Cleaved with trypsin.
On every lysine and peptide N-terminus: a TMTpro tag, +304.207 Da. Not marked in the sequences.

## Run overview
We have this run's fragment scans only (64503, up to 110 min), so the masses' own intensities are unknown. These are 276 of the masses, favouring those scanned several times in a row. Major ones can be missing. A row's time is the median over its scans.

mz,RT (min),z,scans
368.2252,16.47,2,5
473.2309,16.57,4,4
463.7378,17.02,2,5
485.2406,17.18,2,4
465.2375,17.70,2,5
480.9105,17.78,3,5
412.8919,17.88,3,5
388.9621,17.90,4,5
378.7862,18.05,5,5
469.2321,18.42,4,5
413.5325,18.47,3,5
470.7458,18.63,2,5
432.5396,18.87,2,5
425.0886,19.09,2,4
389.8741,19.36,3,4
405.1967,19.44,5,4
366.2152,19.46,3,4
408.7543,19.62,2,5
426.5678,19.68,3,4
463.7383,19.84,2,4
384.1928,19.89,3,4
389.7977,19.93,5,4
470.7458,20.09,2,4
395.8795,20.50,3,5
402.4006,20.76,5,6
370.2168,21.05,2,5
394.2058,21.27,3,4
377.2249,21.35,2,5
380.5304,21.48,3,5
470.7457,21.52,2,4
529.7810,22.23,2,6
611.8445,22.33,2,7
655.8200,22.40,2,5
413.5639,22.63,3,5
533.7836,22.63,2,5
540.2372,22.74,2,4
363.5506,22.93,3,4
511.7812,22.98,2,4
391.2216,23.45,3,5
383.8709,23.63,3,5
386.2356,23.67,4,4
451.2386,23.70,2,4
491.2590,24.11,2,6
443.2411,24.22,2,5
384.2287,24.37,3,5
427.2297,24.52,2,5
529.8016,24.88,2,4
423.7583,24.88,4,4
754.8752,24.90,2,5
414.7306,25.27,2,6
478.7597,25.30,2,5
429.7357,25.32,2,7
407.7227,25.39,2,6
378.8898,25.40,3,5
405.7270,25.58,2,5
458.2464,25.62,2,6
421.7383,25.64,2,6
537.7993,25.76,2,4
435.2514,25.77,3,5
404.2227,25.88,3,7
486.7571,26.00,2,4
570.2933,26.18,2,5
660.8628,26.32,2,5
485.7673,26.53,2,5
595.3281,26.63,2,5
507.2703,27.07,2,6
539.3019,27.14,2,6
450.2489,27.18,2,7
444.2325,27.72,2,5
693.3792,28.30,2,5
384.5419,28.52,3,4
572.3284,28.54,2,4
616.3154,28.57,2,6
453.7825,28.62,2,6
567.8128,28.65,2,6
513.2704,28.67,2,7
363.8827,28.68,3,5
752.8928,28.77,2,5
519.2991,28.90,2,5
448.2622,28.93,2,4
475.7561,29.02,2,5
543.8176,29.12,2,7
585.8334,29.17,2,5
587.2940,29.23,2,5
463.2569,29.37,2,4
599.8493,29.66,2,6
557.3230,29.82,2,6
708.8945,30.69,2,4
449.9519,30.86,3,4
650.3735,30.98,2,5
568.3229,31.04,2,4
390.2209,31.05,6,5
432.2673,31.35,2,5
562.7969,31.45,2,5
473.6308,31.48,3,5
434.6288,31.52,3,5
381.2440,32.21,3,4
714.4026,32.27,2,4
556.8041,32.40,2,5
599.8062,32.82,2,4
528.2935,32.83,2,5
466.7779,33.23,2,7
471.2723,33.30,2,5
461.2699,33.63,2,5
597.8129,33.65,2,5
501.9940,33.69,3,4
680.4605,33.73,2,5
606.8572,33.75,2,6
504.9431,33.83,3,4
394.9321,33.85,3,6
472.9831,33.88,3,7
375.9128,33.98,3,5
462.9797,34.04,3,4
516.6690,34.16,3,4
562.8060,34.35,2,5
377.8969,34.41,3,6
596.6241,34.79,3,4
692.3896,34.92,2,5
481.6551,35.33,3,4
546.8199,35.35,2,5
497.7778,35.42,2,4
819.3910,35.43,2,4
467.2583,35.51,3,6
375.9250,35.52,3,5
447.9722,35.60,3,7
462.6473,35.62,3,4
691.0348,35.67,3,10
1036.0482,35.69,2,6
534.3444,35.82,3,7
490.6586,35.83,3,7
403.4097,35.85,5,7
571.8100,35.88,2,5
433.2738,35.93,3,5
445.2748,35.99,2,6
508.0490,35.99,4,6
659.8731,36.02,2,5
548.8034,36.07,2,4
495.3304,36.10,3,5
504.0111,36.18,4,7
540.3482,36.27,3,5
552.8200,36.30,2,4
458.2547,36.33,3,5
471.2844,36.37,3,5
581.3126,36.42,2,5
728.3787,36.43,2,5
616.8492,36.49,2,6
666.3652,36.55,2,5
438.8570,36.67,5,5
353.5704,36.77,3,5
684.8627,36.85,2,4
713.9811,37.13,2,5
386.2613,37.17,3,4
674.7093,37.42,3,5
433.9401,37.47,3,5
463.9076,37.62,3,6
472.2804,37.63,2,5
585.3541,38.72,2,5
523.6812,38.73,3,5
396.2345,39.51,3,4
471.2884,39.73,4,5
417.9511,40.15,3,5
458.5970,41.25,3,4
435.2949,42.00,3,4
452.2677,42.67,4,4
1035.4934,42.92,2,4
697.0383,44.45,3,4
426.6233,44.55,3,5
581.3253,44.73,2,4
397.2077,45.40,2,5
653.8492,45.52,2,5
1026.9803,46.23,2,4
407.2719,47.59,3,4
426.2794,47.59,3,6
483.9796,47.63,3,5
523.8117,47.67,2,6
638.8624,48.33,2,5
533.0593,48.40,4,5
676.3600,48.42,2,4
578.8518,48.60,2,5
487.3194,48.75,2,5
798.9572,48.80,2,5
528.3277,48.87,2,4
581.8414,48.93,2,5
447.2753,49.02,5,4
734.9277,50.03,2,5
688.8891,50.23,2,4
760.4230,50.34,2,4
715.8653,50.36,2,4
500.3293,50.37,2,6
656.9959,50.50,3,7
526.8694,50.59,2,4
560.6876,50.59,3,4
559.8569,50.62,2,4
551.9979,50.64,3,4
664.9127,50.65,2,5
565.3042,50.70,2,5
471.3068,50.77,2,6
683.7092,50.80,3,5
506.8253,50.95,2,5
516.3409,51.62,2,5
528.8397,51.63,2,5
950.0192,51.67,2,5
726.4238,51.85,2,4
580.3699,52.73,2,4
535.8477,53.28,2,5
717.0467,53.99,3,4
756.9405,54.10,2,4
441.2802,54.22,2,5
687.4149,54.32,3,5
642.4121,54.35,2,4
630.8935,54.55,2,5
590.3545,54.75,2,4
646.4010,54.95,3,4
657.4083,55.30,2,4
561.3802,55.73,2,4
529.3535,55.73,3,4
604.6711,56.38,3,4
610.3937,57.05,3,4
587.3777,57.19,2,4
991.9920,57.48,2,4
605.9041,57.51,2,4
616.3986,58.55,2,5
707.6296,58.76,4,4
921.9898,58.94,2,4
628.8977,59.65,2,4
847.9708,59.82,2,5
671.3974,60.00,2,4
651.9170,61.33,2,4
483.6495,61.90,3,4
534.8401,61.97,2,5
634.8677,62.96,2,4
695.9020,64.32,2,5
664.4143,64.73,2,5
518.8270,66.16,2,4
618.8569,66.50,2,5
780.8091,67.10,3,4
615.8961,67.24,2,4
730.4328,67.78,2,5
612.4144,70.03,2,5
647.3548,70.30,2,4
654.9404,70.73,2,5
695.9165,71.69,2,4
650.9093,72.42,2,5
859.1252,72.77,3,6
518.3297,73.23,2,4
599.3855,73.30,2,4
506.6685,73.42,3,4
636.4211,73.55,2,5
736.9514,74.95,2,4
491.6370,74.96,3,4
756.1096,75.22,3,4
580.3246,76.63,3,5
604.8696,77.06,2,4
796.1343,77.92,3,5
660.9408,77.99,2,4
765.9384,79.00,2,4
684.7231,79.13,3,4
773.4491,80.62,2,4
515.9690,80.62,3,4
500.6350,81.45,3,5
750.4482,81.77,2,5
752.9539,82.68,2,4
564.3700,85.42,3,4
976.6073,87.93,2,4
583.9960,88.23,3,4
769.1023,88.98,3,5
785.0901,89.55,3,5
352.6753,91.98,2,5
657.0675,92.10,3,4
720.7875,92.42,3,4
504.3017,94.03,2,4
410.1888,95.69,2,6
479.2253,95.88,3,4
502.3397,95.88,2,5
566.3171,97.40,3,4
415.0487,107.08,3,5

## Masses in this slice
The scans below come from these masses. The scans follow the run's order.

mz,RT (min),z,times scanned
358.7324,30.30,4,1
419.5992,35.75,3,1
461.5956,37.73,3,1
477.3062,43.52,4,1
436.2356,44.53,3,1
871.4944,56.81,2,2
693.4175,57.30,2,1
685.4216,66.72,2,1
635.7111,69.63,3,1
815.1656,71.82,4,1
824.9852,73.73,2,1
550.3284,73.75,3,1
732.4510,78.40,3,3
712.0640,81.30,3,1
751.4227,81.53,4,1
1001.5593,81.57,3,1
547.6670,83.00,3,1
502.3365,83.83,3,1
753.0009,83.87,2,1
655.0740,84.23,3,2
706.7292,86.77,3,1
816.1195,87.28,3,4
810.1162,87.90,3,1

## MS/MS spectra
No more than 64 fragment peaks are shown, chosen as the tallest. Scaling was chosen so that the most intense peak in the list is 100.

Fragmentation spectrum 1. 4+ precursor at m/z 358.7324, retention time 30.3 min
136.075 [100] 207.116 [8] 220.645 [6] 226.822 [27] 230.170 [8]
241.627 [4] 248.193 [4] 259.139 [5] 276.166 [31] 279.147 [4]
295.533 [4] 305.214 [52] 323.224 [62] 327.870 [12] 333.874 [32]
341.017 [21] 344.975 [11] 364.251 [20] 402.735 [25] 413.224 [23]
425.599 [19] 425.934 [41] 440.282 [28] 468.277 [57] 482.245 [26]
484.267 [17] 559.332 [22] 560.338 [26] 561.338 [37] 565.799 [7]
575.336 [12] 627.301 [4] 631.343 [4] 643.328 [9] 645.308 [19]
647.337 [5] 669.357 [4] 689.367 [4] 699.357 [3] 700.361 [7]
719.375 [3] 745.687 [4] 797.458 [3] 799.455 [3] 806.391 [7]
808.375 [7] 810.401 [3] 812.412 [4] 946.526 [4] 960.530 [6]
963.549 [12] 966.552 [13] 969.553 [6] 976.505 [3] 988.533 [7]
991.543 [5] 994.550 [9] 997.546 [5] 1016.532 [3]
Candidate: unassigned

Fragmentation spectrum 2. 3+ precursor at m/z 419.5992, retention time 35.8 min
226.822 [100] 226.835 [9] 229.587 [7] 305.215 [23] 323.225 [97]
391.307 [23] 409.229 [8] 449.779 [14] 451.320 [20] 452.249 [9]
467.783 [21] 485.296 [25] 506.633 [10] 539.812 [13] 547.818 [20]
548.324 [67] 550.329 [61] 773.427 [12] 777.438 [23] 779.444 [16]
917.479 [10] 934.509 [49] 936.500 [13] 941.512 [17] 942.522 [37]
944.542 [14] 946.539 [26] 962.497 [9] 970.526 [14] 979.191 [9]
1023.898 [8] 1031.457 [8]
Candidate: no reliable match

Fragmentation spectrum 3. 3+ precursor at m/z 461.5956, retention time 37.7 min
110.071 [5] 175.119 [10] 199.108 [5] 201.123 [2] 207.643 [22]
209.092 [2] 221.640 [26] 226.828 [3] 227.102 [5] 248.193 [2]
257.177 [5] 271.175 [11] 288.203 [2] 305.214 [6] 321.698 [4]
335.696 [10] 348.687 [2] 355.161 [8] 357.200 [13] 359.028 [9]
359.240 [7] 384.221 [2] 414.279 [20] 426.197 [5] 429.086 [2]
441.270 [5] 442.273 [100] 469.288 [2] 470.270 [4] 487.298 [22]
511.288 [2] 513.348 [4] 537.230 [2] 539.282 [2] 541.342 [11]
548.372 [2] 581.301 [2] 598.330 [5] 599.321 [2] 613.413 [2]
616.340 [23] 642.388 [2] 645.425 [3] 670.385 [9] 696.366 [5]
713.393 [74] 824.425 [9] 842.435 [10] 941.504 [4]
Candidate: HVEPEQALR
Match confidence: secure, 99%
Peak labels:
- 110.071: immonium H
- 175.119: y1
- 199.108: internal EP-CO
- 209.092: internal EP-H2O
- 221.640: b1 2+
- 227.102: internal EP
- 271.175: b2 2+
- 288.203: y2
- 305.214: intact tag
- 335.696: b3 2+
- 348.687: y6-NH3 2+
- 355.161: internal PEQ
- 357.200: y6 2+
- 359.240: y3
- 384.221: b4 2+
- 414.279: a1
- 426.197: internal PEQA
- 442.273: b1
- 469.288: y4-H2O
- 470.270: y4-NH3
- 487.298: y4
- 513.348: a2
- 539.282: b7-H2O 2+
- 541.342: b2
- 598.330: y5-H2O
- 616.340: y5
- 642.388: a3
- 670.385: b3
- 696.366: y6-NH3
- 713.393: y6
- 824.425: y7-H2O
- 842.435: y7
- 941.504: y8

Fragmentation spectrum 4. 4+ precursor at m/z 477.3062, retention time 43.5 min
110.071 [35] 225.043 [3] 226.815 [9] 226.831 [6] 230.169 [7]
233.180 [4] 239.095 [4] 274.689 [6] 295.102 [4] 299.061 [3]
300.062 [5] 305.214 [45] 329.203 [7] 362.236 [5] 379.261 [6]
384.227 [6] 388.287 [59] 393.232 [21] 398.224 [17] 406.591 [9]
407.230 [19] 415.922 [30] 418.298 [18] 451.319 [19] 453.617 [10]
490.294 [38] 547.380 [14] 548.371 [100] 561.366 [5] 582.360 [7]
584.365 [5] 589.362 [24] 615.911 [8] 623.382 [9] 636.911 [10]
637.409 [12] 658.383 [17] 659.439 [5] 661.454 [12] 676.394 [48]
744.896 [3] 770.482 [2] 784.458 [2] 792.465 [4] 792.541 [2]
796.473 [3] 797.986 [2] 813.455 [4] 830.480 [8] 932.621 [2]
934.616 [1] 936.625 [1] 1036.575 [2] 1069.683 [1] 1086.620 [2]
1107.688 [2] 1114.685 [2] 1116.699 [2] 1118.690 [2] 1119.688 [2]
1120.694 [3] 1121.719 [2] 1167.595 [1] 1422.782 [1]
Candidate: GQVSHKLPK
Match confidence: secure, 99%
Peak labels:
- 110.071: immonium H
- 274.689: y2 2+
- 305.214: intact tag
- 362.236: b1
- 398.224: b5-H2O 2+
- 407.230: b5 2+
- 415.922: b6 3+
- 451.319: y1
- 453.617: b7 3+
- 490.294: b2
- 547.380: y4 2+
- 548.371: y2
- 561.366: a3
- 589.362: b3
- 615.911: y5 2+
- 623.382: b6 2+
- 658.383: b4-H2O
- 661.454: y3
- 676.394: b4
- 770.482: internal SHKL
- 813.455: b5

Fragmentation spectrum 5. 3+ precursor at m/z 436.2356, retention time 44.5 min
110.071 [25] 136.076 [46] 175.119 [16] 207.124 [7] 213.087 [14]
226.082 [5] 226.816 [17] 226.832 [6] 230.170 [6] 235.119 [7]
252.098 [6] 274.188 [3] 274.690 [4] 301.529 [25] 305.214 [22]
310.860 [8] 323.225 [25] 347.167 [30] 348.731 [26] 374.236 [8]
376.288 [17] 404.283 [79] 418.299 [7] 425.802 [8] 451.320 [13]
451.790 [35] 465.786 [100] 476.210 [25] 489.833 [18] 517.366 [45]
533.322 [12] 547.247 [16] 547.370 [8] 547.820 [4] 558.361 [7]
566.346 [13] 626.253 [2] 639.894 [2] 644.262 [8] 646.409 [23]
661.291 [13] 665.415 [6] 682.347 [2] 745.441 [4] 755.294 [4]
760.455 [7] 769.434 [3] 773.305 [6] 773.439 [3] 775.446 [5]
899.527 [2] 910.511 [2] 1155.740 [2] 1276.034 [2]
Candidate: VLENAEGDR
Match confidence: secure, 99%
Peak labels:
- 175.119: y1
- 305.214: intact tag
- 347.167: y3
- 376.288: a1
- 404.283: b1
- 476.210: y4
- 517.366: b2
- 547.247: y5
- 644.262: y6-NH3
- 646.409: b3
- 661.291: y6
- 760.455: b4
- 773.305: y7-NH3

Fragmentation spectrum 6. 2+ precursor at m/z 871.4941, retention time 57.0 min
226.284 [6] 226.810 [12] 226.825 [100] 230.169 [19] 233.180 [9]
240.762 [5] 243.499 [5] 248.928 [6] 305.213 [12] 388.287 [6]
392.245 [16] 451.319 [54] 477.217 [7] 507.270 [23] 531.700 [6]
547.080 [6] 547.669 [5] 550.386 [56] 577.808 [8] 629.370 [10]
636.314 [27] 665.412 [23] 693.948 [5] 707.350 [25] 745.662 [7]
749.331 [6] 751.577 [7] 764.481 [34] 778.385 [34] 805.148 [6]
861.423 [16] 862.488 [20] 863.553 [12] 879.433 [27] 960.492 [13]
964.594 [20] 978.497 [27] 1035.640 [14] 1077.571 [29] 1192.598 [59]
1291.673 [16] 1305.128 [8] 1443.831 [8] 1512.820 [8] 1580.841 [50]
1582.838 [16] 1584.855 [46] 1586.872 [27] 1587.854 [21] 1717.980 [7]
Candidate: SDEAATVVDVK
Match confidence: secure, 99%
Peak labels:
- 305.213: intact tag
- 392.245: b1
- 451.319: y1
- 507.270: b2
- 550.386: y2
- 636.314: b3
- 665.412: y3
- 707.350: b4
- 764.481: y4
- 778.385: b5
- 861.423: b6-H2O
- 862.488: prec-H2O 2+
- 863.553: y5
- 879.433: b6
- 960.492: b7-H2O
- 964.594: y6
- 978.497: b7
- 1035.640: y7
- 1077.571: b8
- 1192.598: b9
- 1291.673: b10

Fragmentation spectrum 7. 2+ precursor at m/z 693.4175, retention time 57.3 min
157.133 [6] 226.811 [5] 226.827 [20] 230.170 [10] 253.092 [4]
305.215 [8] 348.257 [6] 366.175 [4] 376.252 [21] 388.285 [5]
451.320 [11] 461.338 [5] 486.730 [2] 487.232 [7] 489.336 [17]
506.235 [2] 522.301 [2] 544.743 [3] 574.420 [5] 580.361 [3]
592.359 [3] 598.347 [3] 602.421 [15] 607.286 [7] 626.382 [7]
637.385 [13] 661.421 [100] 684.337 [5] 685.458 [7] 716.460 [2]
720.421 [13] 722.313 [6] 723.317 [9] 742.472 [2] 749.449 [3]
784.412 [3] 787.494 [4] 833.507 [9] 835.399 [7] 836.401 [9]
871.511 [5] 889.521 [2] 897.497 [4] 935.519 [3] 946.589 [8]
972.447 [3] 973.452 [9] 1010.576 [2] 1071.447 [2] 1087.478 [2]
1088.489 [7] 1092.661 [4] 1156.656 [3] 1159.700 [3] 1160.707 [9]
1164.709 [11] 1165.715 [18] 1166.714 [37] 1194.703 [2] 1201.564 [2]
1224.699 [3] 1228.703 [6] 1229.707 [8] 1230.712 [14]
Candidate: ALLM[+15.9949]GEK
Match confidence: secure, 99%
Peak labels:
- 305.215: intact tag
- 348.257: a1
- 376.252: b1
- 451.320: y1
- 461.338: a2
- 489.336: b2
- 574.420: a3
- 580.361: y2
- 602.421: b3
- 637.385: y3
- 661.421: prec-CH4SO 2+
- 685.458: b4-CH4SO
- 720.421: y4-CH4SO
- 749.449: b4
- 784.412: y4
- 833.507: y5-CH4SO
- 897.497: y5
- 935.519: b6
- 946.589: y6-CH4SO
- 1010.576: y6

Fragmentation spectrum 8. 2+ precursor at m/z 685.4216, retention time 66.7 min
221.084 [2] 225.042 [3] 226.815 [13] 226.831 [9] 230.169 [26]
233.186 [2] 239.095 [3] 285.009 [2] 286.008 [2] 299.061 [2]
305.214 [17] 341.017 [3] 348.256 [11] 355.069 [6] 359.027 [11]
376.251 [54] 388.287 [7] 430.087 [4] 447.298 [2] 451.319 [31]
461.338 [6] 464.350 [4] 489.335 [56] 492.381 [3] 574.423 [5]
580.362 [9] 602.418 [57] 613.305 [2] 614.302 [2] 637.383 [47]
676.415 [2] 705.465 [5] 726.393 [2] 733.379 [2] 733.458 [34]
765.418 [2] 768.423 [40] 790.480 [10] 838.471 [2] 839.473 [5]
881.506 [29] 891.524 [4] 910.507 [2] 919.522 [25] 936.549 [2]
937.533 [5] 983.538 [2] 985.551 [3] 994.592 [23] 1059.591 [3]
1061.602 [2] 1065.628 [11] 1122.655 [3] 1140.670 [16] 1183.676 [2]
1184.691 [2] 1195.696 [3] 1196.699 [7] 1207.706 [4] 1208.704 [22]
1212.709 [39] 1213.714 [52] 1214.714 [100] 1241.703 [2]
Against scan 7, this peptide measures about 15.99 Da lighter. Shared peaks include that scan's b1, b2, b3, y1, y2 and y3. Shifted by that mass: scan 7's b4 to 733.458, b6 to 919.522, y4 to 768.423, y5 to 881.506, y6 to 994.592.
Candidate: ALLMGEK
Match confidence: secure, 99%
Peak labels:
- 305.214: intact tag
- 348.256: a1
- 376.251: b1
- 451.319: y1
- 461.338: a2
- 489.335: b2
- 574.423: a3
- 580.362: y2
- 602.418: b3
- 637.383: y3
- 676.415: prec-H2O 2+
- 705.465: a4
- 733.458: b4
- 768.423: y4
- 790.480: b5
- 881.506: y5
- 891.524: a6
- 919.522: b6
- 994.592: y6

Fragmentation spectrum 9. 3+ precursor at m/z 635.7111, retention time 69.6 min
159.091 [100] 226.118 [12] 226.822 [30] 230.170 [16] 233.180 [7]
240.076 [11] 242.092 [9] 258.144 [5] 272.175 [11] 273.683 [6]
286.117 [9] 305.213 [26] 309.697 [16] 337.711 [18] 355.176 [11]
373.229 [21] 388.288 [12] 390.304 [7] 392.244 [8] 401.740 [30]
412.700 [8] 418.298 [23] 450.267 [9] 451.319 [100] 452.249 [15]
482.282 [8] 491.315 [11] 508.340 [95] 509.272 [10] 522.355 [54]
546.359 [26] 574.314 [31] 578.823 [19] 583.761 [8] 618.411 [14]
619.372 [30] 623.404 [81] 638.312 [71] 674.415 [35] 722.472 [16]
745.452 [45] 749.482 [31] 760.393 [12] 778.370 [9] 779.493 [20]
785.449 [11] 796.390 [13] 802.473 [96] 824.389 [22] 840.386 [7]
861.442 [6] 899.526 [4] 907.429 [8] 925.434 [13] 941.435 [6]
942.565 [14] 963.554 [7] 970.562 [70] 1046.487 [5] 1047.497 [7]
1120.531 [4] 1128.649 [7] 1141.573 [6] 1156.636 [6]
Candidate: LQQAGPAWIQGK
Match confidence: secure, 99%
Peak labels:
- 159.091: immonium W
- 226.118: internal AGP
- 305.213: intact tag
- 355.176: internal PAW
- 390.304: a1
- 418.298: b1
- 451.319: y1
- 491.315: y2-NH3
- 508.340: y2
- 546.359: b2
- 619.372: y3-NH3
- 674.415: b3
- 745.452: b4
- 749.482: y4
- 785.449: b5-NH3
- 802.473: b5
- 899.526: b6
- 942.565: a7
- 970.562: b7
- 1128.649: a8
- 1156.636: b8

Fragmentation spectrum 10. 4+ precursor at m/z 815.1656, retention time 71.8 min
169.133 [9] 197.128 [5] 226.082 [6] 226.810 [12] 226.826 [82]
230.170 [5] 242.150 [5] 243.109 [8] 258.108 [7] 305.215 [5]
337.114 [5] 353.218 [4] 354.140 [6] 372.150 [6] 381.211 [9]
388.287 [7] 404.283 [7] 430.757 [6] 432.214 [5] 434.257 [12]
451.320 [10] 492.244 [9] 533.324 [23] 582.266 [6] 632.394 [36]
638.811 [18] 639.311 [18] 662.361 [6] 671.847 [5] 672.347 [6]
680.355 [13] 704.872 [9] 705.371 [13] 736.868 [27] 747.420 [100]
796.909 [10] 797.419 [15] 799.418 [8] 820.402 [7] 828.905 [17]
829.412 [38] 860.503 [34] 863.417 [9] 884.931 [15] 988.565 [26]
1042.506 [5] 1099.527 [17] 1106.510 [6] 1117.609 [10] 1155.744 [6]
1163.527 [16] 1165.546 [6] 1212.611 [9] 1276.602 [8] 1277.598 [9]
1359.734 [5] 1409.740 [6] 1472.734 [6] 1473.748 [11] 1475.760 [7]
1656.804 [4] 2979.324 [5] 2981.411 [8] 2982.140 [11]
Candidate: EVVDLQENQIEPSPVLGNEHAM[+15.9949]SFVR
Match confidence: secure, 99%
Peak labels:
- 169.133: internal PV-CO
- 197.128: internal PV
- 242.150: internal LQ
- 243.109: internal NQ
- 258.108: internal QE
- 305.215: intact tag
- 354.140: internal QEN-H2O
- 372.150: internal QEN
- 381.211: internal PSPV
- 432.214: y7 2+
- 434.257: b1
- 533.324: b2
- 582.266: y10 2+
- 632.394: b3
- 638.811: y11 2+
- 639.311: y11 2+ isotope
- 662.361: y6-CH4SO
- 704.872: y13-CH4SO 2+
- 705.371: y13-CH4SO 2+ isotope
- 736.868: y13 2+
- 747.420: b4
- 796.909: y15-CH4SO 2+
- 799.418: y7-CH4SO
- 820.402: y15-NH3 2+
- 828.905: y15 2+
- 860.503: b5
- 863.417: y7
- 884.931: y16-NH3 2+
- 988.565: b6
- 1042.506: y9-CH4SO
- 1099.527: y10-CH4SO
- 1106.510: y9
- 1117.609: b7
- 1163.527: y10
- 1212.611: y11-CH4SO
- 1276.602: y11
- 1277.598: y11 isotope
- 1472.734: y13
- 1473.748: y13 isotope
- 1656.804: y15

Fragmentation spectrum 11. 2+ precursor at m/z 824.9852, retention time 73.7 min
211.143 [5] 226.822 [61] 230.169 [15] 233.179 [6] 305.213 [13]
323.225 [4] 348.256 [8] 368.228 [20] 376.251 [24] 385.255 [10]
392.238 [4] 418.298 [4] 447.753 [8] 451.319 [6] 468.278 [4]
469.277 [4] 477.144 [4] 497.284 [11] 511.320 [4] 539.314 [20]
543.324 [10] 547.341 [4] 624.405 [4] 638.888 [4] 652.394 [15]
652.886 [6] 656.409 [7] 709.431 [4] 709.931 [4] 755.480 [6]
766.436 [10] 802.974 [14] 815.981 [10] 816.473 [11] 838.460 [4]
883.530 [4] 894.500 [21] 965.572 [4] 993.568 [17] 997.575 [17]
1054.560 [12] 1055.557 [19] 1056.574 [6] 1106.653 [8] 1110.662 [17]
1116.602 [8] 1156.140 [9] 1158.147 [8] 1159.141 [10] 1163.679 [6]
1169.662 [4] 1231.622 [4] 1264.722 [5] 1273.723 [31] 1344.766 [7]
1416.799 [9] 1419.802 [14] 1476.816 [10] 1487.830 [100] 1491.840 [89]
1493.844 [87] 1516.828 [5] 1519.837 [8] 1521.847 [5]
Candidate: AYLNQVIGTPIR
Match confidence: secure, 99%
Peak labels:
- 305.213: intact tag
- 348.256: a1
- 368.228: y3-NH3
- 376.251: b1
- 385.255: y3
- 469.277: y4-NH3
- 511.320: a2
- 539.314: b2
- 543.324: y5
- 624.405: a3
- 652.394: b3
- 656.409: y6
- 755.480: y7
- 766.436: b4
- 815.981: prec-H2O 2+
- 816.473: prec-NH3 2+
- 883.530: y8
- 894.500: b5
- 965.572: a6
- 993.568: b6
- 997.575: y9
- 1106.653: b7
- 1110.662: y10
- 1163.679: b8
- 1264.722: b9
- 1273.723: y11

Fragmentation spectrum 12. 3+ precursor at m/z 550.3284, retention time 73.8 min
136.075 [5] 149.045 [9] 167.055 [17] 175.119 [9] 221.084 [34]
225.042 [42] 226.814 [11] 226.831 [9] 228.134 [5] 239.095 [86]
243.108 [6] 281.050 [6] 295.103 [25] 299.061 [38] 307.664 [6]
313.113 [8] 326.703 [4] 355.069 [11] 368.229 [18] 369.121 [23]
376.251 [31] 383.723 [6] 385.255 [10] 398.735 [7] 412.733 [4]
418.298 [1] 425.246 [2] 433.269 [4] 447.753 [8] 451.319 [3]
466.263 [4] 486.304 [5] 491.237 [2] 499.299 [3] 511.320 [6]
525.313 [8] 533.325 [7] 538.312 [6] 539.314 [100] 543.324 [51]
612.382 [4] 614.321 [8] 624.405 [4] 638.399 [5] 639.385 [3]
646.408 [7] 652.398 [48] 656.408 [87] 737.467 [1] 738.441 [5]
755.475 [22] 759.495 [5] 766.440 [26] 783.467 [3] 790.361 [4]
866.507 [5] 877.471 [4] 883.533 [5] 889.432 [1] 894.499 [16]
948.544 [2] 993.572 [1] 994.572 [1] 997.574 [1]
Same neutral mass as scan 11, in a different charge state and at about the same time. Shared peaks include that scan's b5, b6, y3, y5, y6, y7, y8 and y9.
Candidate: AYLNQVIGTPIR
Match confidence: secure, 99%
Peak labels:
- 136.075: immonium Y
- 175.119: y1
- 228.134: internal LN
- 243.108: internal NQ
- 368.229: y3-NH3
- 376.251: b1
- 385.255: y3
- 425.246: y11 3+
- 433.269: y8-H2O 2+
- 486.304: y4
- 511.320: a2
- 525.313: y5-H2O
- 539.314: b2
- 543.324: y5
- 624.405: a3
- 638.399: y6-H2O
- 639.385: y6-NH3
- 652.398: b3
- 656.408: y6
- 737.467: y7-H2O
- 738.441: a4
- 755.475: y7
- 766.440: b4
- 866.507: y8-NH3
- 877.471: b5-NH3
- 883.533: y8
- 894.499: b5
- 993.572: b6
- 994.572: b6 isotope
- 997.574: y9

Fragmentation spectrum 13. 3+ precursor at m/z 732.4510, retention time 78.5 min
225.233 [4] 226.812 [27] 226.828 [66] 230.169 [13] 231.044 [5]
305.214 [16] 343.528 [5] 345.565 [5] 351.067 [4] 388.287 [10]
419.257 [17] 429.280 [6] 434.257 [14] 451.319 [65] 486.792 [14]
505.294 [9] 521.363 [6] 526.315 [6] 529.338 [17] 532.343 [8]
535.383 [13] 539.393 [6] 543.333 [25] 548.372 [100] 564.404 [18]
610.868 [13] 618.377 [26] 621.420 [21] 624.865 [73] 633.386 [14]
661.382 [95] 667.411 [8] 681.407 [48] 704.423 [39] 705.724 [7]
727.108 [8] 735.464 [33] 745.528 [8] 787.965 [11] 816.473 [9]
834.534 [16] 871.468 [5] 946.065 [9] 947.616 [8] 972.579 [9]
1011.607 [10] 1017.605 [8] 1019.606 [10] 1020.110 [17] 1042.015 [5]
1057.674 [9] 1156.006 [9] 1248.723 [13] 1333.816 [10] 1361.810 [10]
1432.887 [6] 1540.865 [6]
Candidate: ERVPVSIYLVNGIK
Match confidence: secure, 99%
Peak labels:
- 305.214: intact tag
- 434.257: b1
- 451.319: y1
- 486.792: b6 2+
- 543.333: b7 2+
- 564.404: y2
- 621.420: y3
- 624.865: b8 2+
- 681.407: b9 2+
- 735.464: y4
- 787.965: b11 2+
- 816.473: b12 2+
- 834.534: y5
- 947.616: y6
- 972.579: b6
- 1248.723: b8
- 1333.816: a9
- 1361.810: b9

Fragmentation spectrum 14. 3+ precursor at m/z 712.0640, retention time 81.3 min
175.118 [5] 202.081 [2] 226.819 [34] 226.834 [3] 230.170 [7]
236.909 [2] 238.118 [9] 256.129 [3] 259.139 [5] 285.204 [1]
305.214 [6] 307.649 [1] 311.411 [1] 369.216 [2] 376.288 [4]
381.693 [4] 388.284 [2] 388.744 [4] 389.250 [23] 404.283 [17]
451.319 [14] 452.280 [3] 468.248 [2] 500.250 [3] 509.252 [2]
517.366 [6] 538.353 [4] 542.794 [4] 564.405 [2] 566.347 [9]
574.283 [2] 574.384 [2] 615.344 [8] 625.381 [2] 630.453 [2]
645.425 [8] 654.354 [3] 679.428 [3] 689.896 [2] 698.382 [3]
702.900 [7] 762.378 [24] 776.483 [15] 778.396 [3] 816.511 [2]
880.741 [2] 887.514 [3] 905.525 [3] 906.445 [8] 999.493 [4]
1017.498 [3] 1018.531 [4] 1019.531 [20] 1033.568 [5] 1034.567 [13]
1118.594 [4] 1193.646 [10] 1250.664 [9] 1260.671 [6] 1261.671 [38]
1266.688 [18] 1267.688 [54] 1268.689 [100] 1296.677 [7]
Candidate: FYM[+15.9949]PGTLVEPLDK
Match confidence: secure, 99%
Peak labels:
- 305.214: intact tag
- 388.744: y4 2+
- 451.319: y1
- 452.280: b1
- 566.347: y2
- 615.344: b2
- 679.428: y3
- 698.382: b3-CH4SO
- 762.378: b3
- 776.483: y4
- 887.514: y5-H2O
- 905.525: y5
- 999.493: b6-H2O
- 1017.498: b6
Looks chimeric with: VLGAWSDLTR [z=2] - y1 175.118, y3 389.250, b2 517.366, b3 574.384, b4 645.425, y9 1018.531, b7 1033.568

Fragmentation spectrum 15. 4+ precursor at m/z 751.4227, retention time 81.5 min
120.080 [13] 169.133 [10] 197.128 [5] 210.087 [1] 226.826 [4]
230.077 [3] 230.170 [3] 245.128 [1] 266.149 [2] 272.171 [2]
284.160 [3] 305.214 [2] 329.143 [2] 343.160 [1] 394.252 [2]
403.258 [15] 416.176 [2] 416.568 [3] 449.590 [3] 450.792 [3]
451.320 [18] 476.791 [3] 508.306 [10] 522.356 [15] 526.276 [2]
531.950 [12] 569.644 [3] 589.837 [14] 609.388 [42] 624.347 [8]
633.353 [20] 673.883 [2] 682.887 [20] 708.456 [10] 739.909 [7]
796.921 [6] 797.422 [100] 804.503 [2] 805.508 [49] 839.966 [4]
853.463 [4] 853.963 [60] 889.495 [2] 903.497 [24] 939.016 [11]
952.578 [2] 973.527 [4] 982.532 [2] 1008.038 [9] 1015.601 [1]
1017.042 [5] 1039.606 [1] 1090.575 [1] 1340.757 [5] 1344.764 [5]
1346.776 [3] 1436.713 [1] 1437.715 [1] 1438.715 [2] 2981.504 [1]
Candidate: YKDYSVNDLVASSFPVSAK
Match confidence: secure, 99%
Peak labels:
- 120.080: immonium F
- 169.133: internal PV-CO
- 197.128: internal PV
- 230.077: internal ND
- 245.128: internal FP
- 266.149: internal PVS-H2O
- 284.160: internal PVS
- 305.214: intact tag
- 329.143: internal VND
- 343.160: internal NDL
- 394.252: y5-H2O 2+
- 403.258: y5 2+
- 416.176: internal SVND
- 450.792: b2 2+
- 451.320: y1
- 476.791: y6 2+
- 508.306: b3 2+
- 522.356: y2
- 589.837: b4 2+
- 609.388: y3
- 624.347: b5-H2O 2+
- 633.353: b5 2+
- 673.883: b6-H2O 2+
- 682.887: b6 2+
- 708.456: y4
- 739.909: b7 2+
- 797.422: b8 2+
- 805.508: y5
- 853.963: b9 2+
- 903.497: b10 2+
- 939.016: b11 2+
- 952.578: y6
- 973.527: b12-H2O 2+
- 982.532: b12 2+
- 1015.601: b3
- 1017.042: b13-H2O 2+
- 1039.606: y7
- 1090.575: b14-H2O 2+

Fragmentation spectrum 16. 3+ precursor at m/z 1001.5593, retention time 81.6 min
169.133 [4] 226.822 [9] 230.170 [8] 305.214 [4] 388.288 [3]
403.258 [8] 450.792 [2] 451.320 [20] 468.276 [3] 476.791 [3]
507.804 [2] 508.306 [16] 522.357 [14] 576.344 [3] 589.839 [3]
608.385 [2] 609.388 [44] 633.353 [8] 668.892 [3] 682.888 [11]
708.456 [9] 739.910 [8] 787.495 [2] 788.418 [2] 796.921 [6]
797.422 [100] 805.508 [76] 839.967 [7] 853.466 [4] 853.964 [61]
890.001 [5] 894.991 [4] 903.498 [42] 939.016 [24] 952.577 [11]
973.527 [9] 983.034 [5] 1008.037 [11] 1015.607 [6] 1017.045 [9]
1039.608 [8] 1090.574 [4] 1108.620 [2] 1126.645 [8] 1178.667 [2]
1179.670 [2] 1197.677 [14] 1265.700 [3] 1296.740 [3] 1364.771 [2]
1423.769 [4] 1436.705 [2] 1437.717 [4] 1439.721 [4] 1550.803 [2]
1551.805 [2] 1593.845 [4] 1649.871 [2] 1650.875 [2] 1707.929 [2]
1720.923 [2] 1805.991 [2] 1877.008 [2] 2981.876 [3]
The same neutral mass as scan 15, in a different charge state and at about the same time. Recurring here: scan 15's y2, y3, y4, y5, y5 2+, y6, y6 2+ and y7.
Candidate: YKDYSVNDLVASSFPVSAK
Match confidence: secure, 99%
Peak labels:
- 305.214: intact tag
- 403.258: y5 2+
- 450.792: b2 2+
- 451.320: y1
- 468.276: b1
- 476.791: y6 2+
- 508.306: b3 2+
- 522.357: y2
- 589.839: b4 2+
- 609.388: y3
- 633.353: b5 2+
- 682.888: b6 2+
- 708.456: y4
- 739.910: b7 2+
- 787.495: y5-H2O
- 788.418: b8-H2O 2+
- 797.422: b8 2+
- 805.508: y5
- 853.964: b9 2+
- 894.991: b10-NH3 2+
- 903.498: b10 2+
- 939.016: b11 2+
- 952.577: y6
- 973.527: b12-H2O 2+
- 1015.607: b3
- 1017.045: b13-H2O 2+
- 1039.608: y7
- 1090.574: b14-H2O 2+
- 1126.645: y8
- 1178.667: b4
- 1179.670: y9-H2O
- 1197.677: y9
- 1265.700: b5
- 1296.740: y10
- 1364.771: b6
- 1593.845: b8
- 1805.991: b10

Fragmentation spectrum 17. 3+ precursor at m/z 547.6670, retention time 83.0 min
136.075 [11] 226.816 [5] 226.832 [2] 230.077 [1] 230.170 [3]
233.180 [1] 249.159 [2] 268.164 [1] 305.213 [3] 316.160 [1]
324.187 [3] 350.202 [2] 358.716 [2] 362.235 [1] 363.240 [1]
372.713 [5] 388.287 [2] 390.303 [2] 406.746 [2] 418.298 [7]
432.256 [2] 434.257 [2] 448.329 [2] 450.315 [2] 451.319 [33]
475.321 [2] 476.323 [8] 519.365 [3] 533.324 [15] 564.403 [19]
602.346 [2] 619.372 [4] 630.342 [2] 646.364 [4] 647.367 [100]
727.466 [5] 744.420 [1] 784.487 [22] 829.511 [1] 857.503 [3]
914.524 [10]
Candidate: IDNPLGYLK
Match confidence: secure, 99%
Peak labels:
- 136.075: immonium Y
- 230.077: internal DN
- 268.164: internal PLG
- 305.213: intact tag
- 390.303: a1
- 418.298: b1
- 451.319: y1
- 533.324: b2
- 564.403: y2
- 619.372: a3
- 630.342: b3-NH3
- 647.367: b3
- 727.466: y3
- 744.420: b4
- 784.487: y4
- 829.511: a5
- 857.503: b5
- 914.524: b6

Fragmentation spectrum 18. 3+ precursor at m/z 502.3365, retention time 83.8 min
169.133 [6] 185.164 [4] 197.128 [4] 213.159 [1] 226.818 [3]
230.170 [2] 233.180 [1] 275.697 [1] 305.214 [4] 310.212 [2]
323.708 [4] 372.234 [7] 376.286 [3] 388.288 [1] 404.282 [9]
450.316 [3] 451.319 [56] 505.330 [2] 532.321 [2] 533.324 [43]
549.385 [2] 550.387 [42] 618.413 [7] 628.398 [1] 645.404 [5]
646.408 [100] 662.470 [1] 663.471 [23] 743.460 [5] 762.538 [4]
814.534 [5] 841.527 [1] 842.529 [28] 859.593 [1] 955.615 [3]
Candidate: VELPVLVK
Match confidence: secure, 99%
Peak labels:
- 169.133: internal PV-CO
- 185.164: internal VL-CO
- 197.128: internal PV
- 213.159: internal VL
- 275.697: y2 2+
- 305.214: intact tag
- 310.212: internal LPV
- 376.286: a1
- 404.282: b1
- 451.319: y1
- 505.330: a2
- 533.324: b2
- 550.387: y2
- 618.413: a3
- 628.398: b3-H2O
- 646.408: b3
- 663.471: y3
- 743.460: b4
- 762.538: y4
- 814.534: a5
- 842.529: b5
- 859.593: y5
- 955.615: b6

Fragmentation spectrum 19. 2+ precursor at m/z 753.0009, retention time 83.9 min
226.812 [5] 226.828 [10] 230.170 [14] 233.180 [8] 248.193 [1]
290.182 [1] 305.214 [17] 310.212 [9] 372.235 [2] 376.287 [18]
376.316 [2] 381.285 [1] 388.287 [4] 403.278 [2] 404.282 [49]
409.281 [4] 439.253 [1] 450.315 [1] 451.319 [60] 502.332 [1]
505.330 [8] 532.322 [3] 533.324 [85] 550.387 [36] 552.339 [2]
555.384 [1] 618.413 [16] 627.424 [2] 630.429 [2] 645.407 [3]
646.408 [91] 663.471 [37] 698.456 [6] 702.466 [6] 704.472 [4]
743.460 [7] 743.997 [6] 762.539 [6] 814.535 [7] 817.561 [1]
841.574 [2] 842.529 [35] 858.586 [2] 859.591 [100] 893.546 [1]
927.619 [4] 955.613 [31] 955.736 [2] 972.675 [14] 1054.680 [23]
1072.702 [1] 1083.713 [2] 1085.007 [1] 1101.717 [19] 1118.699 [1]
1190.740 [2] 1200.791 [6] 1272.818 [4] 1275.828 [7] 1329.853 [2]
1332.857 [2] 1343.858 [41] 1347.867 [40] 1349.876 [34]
The same neutral mass as scan 18, at another charge and at about the same time. Shared peaks include scan 18's b4, b5, b6, y1, y2, y3, y4 and y5.
Candidate: VELPVLVK
Match confidence: secure, 99%
Peak labels:
- 305.214: intact tag
- 310.212: internal LPV
- 376.287: a1
- 404.282: b1
- 409.281: internal PVLV
- 439.253: internal ELPV
- 451.319: y1
- 505.330: a2
- 533.324: b2
- 550.387: y2
- 618.413: a3
- 646.408: b3
- 663.471: y3
- 743.460: b4
- 743.997: prec-H2O 2+
- 762.539: y4
- 814.535: a5
- 842.529: b5
- 859.591: y5
- 927.619: a6
- 955.613: b6
- 972.675: y6
- 1054.680: b7
- 1083.713: y7-H2O
- 1101.717: y7

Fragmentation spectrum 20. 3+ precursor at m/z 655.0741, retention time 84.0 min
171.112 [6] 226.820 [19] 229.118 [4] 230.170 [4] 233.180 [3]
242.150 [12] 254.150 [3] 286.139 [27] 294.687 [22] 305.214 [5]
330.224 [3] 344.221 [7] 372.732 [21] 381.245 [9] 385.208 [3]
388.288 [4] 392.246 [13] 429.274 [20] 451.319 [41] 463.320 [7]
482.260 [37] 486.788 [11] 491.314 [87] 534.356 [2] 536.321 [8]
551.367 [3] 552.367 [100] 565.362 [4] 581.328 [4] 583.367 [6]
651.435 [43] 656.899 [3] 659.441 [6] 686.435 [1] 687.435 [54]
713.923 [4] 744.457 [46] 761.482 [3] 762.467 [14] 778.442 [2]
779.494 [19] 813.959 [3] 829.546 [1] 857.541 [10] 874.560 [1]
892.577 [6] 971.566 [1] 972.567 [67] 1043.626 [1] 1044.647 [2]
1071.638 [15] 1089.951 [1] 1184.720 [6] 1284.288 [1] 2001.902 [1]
Candidate: SVPVGLDVLQVTK
Match confidence: secure, 99%
Peak labels:
- 171.112: internal GL
- 229.118: internal LD
- 242.150: internal LQ
- 254.150: internal PVG
- 286.139: internal GLD
- 305.214: intact tag
- 381.245: y4-H2O 2+
- 385.208: internal VGLD
- 392.246: b1
- 451.319: y1
- 463.320: a2
- 482.260: internal PVGLD
- 491.314: b2
- 534.356: y2-H2O
- 552.367: y2
- 581.328: internal PVGLDV
- 651.435: y3
- 659.441: a4
- 687.435: b4
- 744.457: b5
- 761.482: y4-H2O
- 762.467: y4-NH3
- 779.494: y4
- 829.546: a6
- 857.541: b6
- 874.560: y5-H2O
- 892.577: y5
- 972.567: b7
- 1071.638: b8
- 1184.720: b9

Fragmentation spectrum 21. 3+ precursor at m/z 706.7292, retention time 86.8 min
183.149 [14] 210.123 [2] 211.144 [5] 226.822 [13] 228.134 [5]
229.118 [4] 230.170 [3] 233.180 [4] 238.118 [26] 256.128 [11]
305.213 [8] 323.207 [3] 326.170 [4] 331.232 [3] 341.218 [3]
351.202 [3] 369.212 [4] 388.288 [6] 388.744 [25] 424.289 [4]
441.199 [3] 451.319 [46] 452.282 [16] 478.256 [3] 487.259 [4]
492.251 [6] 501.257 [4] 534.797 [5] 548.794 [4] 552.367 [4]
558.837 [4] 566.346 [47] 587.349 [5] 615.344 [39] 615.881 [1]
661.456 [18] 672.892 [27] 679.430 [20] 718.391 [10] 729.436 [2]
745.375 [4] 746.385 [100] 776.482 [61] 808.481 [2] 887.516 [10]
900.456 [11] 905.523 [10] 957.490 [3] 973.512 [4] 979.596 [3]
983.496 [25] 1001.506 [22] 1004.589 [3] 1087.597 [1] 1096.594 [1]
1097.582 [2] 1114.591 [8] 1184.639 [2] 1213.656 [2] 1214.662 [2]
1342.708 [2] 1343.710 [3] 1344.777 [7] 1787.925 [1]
Compared with scan 14, the neutral mass is about 16.00 Da lighter. Shared peaks include scan 14's b1, b2, y1, y2, y3, y4, y4 2+ and y5. Moved by the same mass: scan 14's b3 to 746.385, b6 to 1001.506.
Candidate: FYMPGTLVEPLDK
Match confidence: secure, 99%
Peak labels:
- 183.149: internal PL-CO
- 211.144: internal PL
- 229.118: internal VE
- 238.118: internal PGT-H2O
- 256.128: internal PGT
- 305.213: intact tag
- 326.170: internal VEP
- 369.212: internal PGTL
- 388.744: y4 2+
- 424.289: a1
- 451.319: y1
- 452.282: b1
- 566.346: y2
- 587.349: a2
- 615.344: b2
- 679.430: y3
- 718.391: a3
- 746.385: b3
- 776.482: y4
- 887.516: y5-H2O
- 900.456: b5
- 905.523: y5
- 973.512: a6
- 983.496: b6-H2O
- 1001.506: b6
- 1004.589: y6
- 1114.591: b7
- 1213.656: b8
- 1214.662: b8 isotope
- 1342.708: b9
- 1343.710: b9 isotope

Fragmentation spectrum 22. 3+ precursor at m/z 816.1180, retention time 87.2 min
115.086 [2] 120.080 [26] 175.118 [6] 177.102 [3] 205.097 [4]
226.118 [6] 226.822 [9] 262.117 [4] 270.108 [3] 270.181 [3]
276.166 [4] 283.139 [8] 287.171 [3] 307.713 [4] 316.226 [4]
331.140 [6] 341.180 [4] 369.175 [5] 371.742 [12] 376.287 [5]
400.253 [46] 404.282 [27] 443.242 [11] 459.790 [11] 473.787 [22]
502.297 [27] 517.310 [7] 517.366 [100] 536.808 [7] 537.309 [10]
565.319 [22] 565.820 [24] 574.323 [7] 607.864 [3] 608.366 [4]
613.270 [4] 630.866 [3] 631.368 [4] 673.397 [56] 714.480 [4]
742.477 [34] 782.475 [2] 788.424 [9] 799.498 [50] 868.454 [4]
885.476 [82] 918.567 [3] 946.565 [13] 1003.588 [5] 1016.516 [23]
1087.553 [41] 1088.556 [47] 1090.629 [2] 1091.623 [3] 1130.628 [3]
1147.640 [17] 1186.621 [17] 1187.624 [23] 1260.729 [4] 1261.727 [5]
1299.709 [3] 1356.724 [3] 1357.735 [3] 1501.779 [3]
Candidate: VLPQGFGSGLVAMPDGVLQTR
Match confidence: secure, 99%
Peak labels:
- 120.080: immonium F
- 175.118: y1
- 177.102: internal GF-CO
- 205.097: internal GF
- 226.118: internal PQ
- 262.117: internal GFG
- 270.108: internal PDG
- 270.181: internal GLV
- 276.166: y2
- 283.139: internal PQG
- 369.175: internal PDGV
- 376.287: a1
- 404.282: b1
- 443.242: y8 2+
- 517.310: y4
- 517.366: b2
- 673.397: y6
- 714.480: a4
- 742.477: b4
- 782.475: b5-NH3
- 788.424: y7
- 799.498: b5
- 868.454: y8-NH3
- 885.476: y8
- 918.567: a6
- 946.565: b6
- 1003.588: b7
- 1016.516: y9
- 1087.553: y10
- 1088.556: y10 isotope
- 1090.629: b8
- 1091.623: b8 isotope
- 1147.640: b9
- 1186.621: y11
- 1187.624: y11 isotope
- 1260.729: b10
- 1261.727: b10 isotope
- 1299.709: y12
- 1356.724: y13
- 1357.735: y13 isotope

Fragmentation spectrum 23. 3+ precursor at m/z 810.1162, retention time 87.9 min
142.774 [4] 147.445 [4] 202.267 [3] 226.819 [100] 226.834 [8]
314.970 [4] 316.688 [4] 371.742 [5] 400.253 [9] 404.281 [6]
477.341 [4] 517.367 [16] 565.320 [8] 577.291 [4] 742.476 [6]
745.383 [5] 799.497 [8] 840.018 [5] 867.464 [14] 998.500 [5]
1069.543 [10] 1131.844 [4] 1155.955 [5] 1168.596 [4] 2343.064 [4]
Candidate: VLPQGFGSGLVAMPD[-18.0106]GVLQTR
Match confidence: outside chance, 20%
Not ruled out: VLPQGFGSGLVAMPDGVLQT[-18.0106]R, outside chance, 15%; anything else, favoured, 65%
The peaks do not settle the modification site.
Peak labels (top candidate):
- 404.281: b1
- 517.367: b2
- 742.476: b4
- 799.497: b5
- 867.464: y8
- 998.500: y9
- 1069.543: y10

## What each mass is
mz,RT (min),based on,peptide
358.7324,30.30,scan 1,unlabelled
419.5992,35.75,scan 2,unlabelled
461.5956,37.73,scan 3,HVEPEQALR
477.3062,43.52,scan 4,GQVSHKLPK
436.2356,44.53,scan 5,VLENAEGDR
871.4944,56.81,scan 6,SDEAATVVDVK
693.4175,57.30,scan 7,ALLM[+15.9949]GEK
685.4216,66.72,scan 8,ALLMGEK
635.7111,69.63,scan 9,LQQAGPAWIQGK
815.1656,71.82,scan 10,EVVDLQENQIEPSPVLGNEHAM[+15.9949]SFVR
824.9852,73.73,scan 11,AYLNQVIGTPIR
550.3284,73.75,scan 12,AYLNQVIGTPIR
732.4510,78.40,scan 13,ERVPVSIYLVNGIK
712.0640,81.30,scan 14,FYM[+15.9949]PGTLVEPLDK
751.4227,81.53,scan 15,YKDYSVNDLVASSFPVSAK
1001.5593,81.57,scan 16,YKDYSVNDLVASSFPVSAK
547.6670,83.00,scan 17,IDNPLGYLK
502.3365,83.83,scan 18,VELPVLVK
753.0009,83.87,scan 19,VELPVLVK
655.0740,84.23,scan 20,SVPVGLDVLQVTK
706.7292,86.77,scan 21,FYMPGTLVEPLDK
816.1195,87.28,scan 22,VLPQGFGSGLVAMPDGVLQTR
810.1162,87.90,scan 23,VLPQGFGSGLVAMPD[-18.0106]GVLQTR (only a guess)